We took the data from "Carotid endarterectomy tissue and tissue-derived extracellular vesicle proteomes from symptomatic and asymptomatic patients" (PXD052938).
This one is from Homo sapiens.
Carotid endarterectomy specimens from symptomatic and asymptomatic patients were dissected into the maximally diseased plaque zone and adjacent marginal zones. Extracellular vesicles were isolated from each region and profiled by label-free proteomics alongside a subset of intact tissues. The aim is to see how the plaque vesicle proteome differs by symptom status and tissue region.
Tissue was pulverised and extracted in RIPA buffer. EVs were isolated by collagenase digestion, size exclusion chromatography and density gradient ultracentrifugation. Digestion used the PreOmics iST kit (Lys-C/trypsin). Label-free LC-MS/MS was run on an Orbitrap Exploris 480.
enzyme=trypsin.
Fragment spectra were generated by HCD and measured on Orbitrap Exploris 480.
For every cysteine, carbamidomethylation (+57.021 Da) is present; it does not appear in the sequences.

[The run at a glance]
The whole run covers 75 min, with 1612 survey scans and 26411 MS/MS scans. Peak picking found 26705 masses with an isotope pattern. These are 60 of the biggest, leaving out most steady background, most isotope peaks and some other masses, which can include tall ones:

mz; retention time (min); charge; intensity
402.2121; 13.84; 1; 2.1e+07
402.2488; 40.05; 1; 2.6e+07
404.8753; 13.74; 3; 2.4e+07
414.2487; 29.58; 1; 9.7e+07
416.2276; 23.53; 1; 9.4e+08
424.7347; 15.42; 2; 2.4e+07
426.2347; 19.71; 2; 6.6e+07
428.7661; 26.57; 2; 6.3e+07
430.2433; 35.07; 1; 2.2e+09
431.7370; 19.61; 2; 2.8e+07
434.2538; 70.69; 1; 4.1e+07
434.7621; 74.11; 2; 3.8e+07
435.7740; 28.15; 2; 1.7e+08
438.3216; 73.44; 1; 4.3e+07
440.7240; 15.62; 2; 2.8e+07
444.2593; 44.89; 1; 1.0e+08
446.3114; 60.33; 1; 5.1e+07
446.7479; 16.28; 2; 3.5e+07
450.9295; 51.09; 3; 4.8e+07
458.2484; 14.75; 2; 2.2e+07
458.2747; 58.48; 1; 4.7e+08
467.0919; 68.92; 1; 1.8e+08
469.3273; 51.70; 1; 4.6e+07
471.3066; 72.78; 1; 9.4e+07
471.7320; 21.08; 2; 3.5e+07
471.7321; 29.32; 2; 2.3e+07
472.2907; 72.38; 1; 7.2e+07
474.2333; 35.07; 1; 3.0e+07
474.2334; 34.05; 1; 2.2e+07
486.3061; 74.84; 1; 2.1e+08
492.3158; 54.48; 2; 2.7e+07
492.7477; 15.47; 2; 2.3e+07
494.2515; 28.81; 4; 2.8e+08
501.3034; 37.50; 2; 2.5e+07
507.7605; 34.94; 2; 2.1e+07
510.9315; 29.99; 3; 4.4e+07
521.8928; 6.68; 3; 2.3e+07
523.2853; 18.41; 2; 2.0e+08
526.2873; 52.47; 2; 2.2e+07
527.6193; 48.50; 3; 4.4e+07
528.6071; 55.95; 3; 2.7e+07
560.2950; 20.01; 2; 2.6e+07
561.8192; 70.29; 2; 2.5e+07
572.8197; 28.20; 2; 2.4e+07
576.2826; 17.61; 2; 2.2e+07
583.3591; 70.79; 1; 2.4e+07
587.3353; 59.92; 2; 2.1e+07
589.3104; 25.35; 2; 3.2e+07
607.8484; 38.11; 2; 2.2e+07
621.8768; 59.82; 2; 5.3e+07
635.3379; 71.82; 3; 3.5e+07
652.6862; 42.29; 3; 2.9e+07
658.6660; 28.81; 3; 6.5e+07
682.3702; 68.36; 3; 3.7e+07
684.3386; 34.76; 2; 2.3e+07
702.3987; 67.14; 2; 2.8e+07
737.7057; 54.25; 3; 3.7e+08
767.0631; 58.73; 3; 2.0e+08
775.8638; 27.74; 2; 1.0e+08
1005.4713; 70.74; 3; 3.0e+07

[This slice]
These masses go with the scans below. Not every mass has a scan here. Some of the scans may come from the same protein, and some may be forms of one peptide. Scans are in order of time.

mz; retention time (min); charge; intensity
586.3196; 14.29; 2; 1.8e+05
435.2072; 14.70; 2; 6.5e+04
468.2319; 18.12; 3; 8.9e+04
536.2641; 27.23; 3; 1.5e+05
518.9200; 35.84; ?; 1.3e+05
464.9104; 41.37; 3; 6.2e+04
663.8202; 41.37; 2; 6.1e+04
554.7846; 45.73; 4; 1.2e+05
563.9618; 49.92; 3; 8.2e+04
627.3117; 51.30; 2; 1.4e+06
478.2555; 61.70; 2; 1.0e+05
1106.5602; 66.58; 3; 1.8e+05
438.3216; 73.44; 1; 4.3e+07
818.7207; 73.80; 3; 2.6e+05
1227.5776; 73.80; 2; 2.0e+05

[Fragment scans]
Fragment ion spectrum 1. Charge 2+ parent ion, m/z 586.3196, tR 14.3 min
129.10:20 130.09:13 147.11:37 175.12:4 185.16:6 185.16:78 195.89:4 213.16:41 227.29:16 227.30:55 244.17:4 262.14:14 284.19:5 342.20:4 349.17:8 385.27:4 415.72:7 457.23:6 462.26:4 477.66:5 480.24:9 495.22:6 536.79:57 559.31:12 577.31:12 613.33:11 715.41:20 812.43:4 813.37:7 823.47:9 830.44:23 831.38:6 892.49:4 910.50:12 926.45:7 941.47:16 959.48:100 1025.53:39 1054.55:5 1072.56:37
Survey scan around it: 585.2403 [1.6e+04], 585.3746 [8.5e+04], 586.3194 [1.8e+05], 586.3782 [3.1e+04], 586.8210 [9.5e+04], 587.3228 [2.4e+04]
What each peak is: 129.10 [y1-H2O+], 130.09 [y1-NH3+], 147.11 [y1+], 185.16 [a2+], 213.16 [b2+], 262.14 [y2+], 342.20 [b3+], 349.17 [y3+], 415.72 [y7++], 457.23 [b4+], 462.26 [y4+], 480.24 [y8++], 536.79 [y9++], 559.31 [y5+], 577.31 [precursor-H2O++], 613.33 [b5+], 715.41 [y6+], 812.43 [y7-H2O+], 823.47 [b7+], 830.44 [y7+], 892.49 [b8-H2O+], 910.50 [b8+], 941.47 [y8-H2O+], 959.48 [y8+], 1025.53 [b9+], 1054.55 [y9-H2O+], 1072.56 [y9+]
Potential peptides:
* VLEDRPLSDK - very high
Source protein: Integrin beta-3 (ITGB3, P05106)

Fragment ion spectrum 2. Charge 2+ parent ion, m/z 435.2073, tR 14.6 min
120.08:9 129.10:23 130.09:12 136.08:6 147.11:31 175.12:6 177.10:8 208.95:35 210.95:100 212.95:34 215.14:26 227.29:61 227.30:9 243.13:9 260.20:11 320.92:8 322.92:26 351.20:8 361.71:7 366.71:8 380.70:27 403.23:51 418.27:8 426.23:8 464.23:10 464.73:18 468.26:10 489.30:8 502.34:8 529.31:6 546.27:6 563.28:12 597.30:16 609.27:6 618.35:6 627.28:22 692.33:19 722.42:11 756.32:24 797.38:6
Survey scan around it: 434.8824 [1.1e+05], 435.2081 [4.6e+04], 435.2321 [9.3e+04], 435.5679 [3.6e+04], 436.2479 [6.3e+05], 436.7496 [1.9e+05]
What each peak is: 120.08 [Imm-F], 129.10 [y1-H2O+], 130.09 [y1-NH3+], 147.11 [y1+], 215.14 [a2+], 243.13 [b2+], 351.20 [y3+], 563.28 [y5-CH4SO+], 609.27 [y5-H2O+], 627.28 [y5+], 692.33 [y6-CH4SO+], 756.32 [y6+]
Potential peptides:
* LEEM[Oxidation]GFK - very high
Source protein: Septin-11 (SEPTIN11, Q9NVA2) (or a close relative)

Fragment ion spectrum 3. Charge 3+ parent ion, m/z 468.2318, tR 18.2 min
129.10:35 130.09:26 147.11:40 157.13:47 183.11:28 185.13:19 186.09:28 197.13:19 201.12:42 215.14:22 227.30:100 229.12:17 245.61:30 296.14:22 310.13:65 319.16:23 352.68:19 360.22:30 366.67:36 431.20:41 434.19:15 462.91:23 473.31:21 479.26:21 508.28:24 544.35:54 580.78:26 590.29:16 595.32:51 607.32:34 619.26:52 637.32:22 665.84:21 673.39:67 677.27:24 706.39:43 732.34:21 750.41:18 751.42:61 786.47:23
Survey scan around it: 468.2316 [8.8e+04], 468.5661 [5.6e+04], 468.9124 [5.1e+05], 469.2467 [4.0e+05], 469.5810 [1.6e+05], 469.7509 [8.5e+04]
What each peak is: 129.10 [y1-H2O+], 130.09 [y1-NH3+], 147.11 [y1+], 215.14 [a2+], 319.16 [y3+], 434.19 [y4+], 580.78 [y10++], 595.32 [b5-H2O+], 637.32 [y11++], 677.27 [y6+]
Potential peptides:
* EIVRDLDQDGDK - very high
Source protein: 45 kDa calcium-binding protein (SDF4, Q9BRK5)

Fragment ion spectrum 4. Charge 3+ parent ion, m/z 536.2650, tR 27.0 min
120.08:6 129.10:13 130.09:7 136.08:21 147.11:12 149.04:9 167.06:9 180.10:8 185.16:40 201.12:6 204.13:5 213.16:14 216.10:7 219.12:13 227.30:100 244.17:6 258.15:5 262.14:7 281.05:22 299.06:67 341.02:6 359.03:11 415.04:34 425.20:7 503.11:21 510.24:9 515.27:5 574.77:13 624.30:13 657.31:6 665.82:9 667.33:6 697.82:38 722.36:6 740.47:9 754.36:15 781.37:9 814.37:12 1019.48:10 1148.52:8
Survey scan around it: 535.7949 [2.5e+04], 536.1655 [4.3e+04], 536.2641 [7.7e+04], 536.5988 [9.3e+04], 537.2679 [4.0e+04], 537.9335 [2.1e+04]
What each peak is: 129.10 [y1-H2O+], 130.09 [y1-NH3+], 136.08 [Imm-Y], 147.11 [y1+], 185.16 [a2+], 213.16 [b2+], 262.14 [y2+], 425.20 [y3+], 510.24 [y8++], 574.77 [y9++], 624.30 [y10++], 665.82 [y11-CH4SO++], 667.33 [y5+], 697.82 [y11++], 722.36 [y12-CH4SO++], 754.36 [y12++], 781.37 [y6+], 1019.48 [y8+], 1148.52 [y9+]
Potential peptides:
* VLM[Oxidation]VETHNEIYDK - very high
Source protein: Transforming growth factor beta-1 proprotein (TGFB1, P01137)

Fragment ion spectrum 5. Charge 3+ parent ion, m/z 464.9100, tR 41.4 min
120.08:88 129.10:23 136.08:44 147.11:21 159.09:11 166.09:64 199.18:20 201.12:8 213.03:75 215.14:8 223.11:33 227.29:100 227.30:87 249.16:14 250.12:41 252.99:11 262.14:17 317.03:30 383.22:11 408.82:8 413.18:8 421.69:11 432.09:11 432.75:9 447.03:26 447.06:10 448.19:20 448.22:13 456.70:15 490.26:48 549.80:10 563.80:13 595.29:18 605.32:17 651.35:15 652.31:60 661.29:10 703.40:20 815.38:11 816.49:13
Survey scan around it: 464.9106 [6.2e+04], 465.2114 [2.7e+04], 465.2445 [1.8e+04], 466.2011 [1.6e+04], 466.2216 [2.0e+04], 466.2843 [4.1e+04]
What each peak is: 120.08 [Imm-F], 166.09 [y1+], 383.22 [b7++], 432.75 [b8++], 490.26 [b9++], 563.80 [b10++], 605.32 [b11-H2O++]
Potential peptides:
* KPISTHTVDFTF - high
Source protein: Integrin beta-5 (ITGB5, P18084)

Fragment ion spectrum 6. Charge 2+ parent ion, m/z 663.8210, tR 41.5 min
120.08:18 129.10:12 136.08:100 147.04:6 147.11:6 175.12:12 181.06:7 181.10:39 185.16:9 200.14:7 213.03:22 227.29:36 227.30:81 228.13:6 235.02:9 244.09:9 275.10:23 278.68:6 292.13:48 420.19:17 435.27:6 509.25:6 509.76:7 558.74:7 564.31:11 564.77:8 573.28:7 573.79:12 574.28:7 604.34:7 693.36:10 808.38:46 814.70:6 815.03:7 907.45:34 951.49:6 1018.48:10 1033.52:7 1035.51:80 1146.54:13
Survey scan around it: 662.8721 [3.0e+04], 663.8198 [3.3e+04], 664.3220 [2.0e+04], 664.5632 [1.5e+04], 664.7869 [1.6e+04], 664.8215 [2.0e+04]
What each peak is: 120.08 [Imm-F], 136.08 [Imm-Y], 175.12 [y1+], 200.14 [QV-CO internal], 228.13 [QV internal], 275.10 [b2-NH3+], 292.13 [b2+], 420.19 [b3+], 435.27 [y3+], 509.25 [y8-H2O++], 509.76 [y8-H2O++ iso1], 564.31 [y4+], 573.28 [y9-H2O++], 693.36 [y5+], 808.38 [y6+], 907.45 [y7+], 1018.48 [y8-NH3+], 1035.51 [y8+], 1146.54 [y9-NH3+]
Potential peptides:
* YQQVDEEFLR - very high
Source protein: Platelet-derived growth factor receptor beta (PDGFRB, P09619)

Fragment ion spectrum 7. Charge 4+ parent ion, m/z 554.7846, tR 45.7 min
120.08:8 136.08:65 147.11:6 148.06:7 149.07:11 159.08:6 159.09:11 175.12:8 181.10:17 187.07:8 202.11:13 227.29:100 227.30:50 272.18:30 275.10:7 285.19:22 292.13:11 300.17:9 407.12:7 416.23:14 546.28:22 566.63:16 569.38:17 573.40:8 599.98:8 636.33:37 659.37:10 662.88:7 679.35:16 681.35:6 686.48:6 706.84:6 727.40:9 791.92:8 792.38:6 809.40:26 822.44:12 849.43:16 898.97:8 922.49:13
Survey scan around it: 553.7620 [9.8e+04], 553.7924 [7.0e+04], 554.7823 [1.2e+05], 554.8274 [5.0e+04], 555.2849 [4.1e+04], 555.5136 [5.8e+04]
What each peak is: 120.08 [Imm-F], 136.08 [Imm-Y], 175.12 [y1+], 275.10 [b2-NH3+], 285.19 [y5++], 292.13 [b2+], 566.63 [y14+++], 569.38 [y5+], 662.88 [y11++], 727.40 [y12++], 791.92 [y13++], 849.43 [y14++], 898.97 [y15++]
Potential peptides:
* YQQVDEEFLRSDHPAILR - high
Source protein: Platelet-derived growth factor receptor beta (PDGFRB, P09619)

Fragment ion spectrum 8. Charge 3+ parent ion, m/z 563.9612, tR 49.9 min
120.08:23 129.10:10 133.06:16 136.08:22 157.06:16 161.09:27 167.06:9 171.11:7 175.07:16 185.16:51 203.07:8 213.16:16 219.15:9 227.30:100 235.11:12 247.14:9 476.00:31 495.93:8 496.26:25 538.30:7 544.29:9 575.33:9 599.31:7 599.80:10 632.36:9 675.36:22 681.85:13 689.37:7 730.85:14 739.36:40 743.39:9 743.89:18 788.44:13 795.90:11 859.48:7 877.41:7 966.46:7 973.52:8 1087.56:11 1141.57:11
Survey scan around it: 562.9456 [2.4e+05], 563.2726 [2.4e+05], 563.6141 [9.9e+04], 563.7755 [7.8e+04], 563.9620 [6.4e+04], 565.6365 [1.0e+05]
What each peak is: 120.08 [Imm-F], 136.08 [Imm-Y], 185.16 [a2+], 213.16 [b2+], 538.30 [y4+], 544.29 [y9++], 599.31 [y10-H2O++], 599.80 [y10-NH3++], 675.36 [y5+], 681.85 [y11++], 730.85 [y12-NH3++], 739.36 [y12++], 788.44 [y6+], 795.90 [y13++], 859.48 [y7+], 973.52 [y8+], 1087.56 [y9+]
Potential peptides:
* VLDFQNNAIHYISR - very high
Source protein: CD180 antigen (CD180, Q99467)

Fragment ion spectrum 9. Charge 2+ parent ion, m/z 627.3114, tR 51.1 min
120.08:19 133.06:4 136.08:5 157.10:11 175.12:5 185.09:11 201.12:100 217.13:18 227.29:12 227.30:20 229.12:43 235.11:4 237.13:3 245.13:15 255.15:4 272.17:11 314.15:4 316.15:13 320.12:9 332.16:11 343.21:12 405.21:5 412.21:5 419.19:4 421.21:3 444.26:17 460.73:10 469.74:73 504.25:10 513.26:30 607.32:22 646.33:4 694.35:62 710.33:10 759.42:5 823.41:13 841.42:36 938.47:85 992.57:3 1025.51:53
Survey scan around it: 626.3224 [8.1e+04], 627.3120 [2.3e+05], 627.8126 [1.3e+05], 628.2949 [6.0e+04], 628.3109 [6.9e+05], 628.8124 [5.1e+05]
What each peak is: 120.08 [Imm-F], 136.08 [Imm-Y], 157.10 [SP-CO internal], 175.12 [y1+], 185.09 [SP internal], 201.12 [a2+], 217.13 [PF-CO internal], 229.12 [b2+], 235.11 [FS internal], 245.13 [PF internal], 255.15 [y2-NH3+], 272.17 [y2+], 314.15 [SPF-H2O internal], 316.15 [b3+], 332.16 [SPF internal], 343.21 [y3+], 412.21 [y7-H2O++], 419.19 [SPFS internal], 421.21 [y7++], 444.26 [y4+], 460.73 [y8-H2O++], 469.74 [y8++], 504.25 [y9-H2O++], 513.26 [y9++], 607.32 [y5+], 694.35 [y6+], 823.41 [y7-H2O+], 841.42 [y7+], 938.47 [y8+], 1025.51 [y9+]
Potential peptides:
* DISPFSYTAPR - very high
Source protein: Integrin beta-5 (ITGB5, P18084)

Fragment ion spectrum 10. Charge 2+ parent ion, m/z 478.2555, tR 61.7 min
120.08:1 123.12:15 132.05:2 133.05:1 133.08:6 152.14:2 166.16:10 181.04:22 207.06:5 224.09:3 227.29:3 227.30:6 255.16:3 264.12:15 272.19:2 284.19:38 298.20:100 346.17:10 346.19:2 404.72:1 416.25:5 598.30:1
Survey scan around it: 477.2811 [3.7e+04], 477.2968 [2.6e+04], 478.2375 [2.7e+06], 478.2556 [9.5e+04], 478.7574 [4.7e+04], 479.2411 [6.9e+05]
What each peak is: none
Potential peptides: unassigned

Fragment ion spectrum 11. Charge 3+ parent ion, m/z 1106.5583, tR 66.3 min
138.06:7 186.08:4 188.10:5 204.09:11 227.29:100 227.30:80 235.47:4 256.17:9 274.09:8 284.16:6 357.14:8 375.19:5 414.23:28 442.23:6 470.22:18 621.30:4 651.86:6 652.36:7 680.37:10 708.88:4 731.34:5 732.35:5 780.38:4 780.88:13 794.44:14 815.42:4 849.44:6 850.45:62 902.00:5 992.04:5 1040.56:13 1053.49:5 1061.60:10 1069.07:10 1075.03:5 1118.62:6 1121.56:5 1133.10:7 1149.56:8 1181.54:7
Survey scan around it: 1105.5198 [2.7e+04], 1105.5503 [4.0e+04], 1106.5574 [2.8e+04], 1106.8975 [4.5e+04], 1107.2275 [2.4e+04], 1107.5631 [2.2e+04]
What each peak is: 284.16 [y3-NH3+], 357.14 [b4+], 414.23 [y4+], 442.23 [a5+], 470.22 [b5+], 651.86 [y14++], 652.36 [y14++ iso1], 680.37 [y15++], 708.88 [y16++], 794.44 [y8+], 850.45 [y19++], 992.04 [y22++], 1040.56 [y23++], 1053.49 [b11+], 1061.60 [y11+], 1069.07 [y24++], 1118.62 [y12+], 1133.10 [y25++], 1181.54 [b12+]
Potential peptides:
* GEP[Oxidation]GIP[Oxidation]GDQGLQGPP[Oxidation]GIP[Oxidation]GIGGPSGPIGPP[Oxidation]GIP[Oxidation]GPK - very low
Source protein: Collagen alpha-1(VIII) chain (COL8A1, P27658), if the peptide is right

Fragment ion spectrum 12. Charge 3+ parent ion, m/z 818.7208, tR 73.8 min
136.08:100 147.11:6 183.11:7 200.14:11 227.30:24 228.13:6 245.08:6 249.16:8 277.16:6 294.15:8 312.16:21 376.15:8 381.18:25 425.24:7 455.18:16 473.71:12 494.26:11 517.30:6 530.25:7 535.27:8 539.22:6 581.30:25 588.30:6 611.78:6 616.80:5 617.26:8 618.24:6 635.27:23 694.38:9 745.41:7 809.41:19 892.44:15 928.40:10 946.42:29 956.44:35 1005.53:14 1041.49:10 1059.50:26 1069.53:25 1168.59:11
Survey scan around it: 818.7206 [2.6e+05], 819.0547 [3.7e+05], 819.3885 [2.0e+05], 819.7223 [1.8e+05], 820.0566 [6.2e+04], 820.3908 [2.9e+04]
What each peak is: 136.08 [Imm-Y], 147.11 [y1+], 200.14 [a2+], 228.13 [b2+], 245.08 [ED internal], 249.16 [LY-CO internal], 277.16 [LY internal], 294.15 [y2+], 312.16 [PVD internal], 376.15 [LM[Oxidation]D internal], 381.18 [y3+], 425.24 [PVDL internal], 455.18 [b4-NH3+], 494.26 [y4+], 517.30 [y5-CH4SO+], 535.27 [y9++], 539.22 [YLM[Oxidation]D internal], 581.30 [y5+], 588.30 [PVDLY internal], 616.80 [y10++], 617.26 [b5-H2O+], 618.24 [b5-NH3+], 635.27 [b5+], 694.38 [y6+], 745.41 [y7-CH4SO+], 809.41 [y7+], 892.44 [y8-CH4SO+], 928.40 [b8-H2O+], 946.42 [b8+], 956.44 [y8+], 1005.53 [y9-CH4SO+], 1041.49 [b9-H2O+], 1059.50 [b9+], 1069.53 [y9+], 1168.59 [y10-CH4SO+]
Potential peptides:
* QVEDYPVDLYYLM[Oxidation]DLSLSM[Oxidation]K - very high
Source protein: Integrin beta-5 (ITGB5, P18084)

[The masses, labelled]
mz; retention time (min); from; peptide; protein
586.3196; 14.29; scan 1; VLEDRPLSDK; ITGB3
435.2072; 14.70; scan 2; LEEM[Oxidation]GFK; SEPTIN11 (or a close relative)
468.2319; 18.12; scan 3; EIVRDLDQDGDK; SDF4
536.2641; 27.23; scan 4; VLM[Oxidation]VETHNEIYDK; TGFB1
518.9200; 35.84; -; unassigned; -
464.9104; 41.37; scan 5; KPISTHTVDFTF; ITGB5
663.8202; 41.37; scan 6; YQQVDEEFLR; PDGFRB
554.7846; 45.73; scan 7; YQQVDEEFLRSDHPAILR; PDGFRB
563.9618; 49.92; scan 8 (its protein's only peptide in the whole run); VLDFQNNAIHYISR; CD180 (rests on one peptide)
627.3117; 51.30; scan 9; DISPFSYTAPR; ITGB5
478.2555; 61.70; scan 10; unassigned; -
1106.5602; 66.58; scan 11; GEP[Oxidation]GIP[Oxidation]GDQGLQGPP[Oxidation]GIP[Oxidation]GIGGPSGPIGPP[Oxidation]GIP[Oxidation]GPK (only a guess); COL8A1, if the peptide is right
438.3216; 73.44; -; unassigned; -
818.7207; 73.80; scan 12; QVEDYPVDLYYLM[Oxidation]DLSLSM[Oxidation]K; ITGB5
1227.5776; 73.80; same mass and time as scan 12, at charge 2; QVEDYPVDLYYLM[Oxidation]DLSLSM[Oxidation]K; ITGB5

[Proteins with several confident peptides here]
- Scans 5, 9 and 12: 3 peptides of Integrin beta-5 (ITGB5, P18084). These scans cover residues 132-151, 186-196 and 776-787 of its 799 residues.
- Scans 6 and 7: 2 peptides of Platelet-derived growth factor receptor beta (PDGFRB, P09619). These scans cover residues 970-987 of its 1106 residues.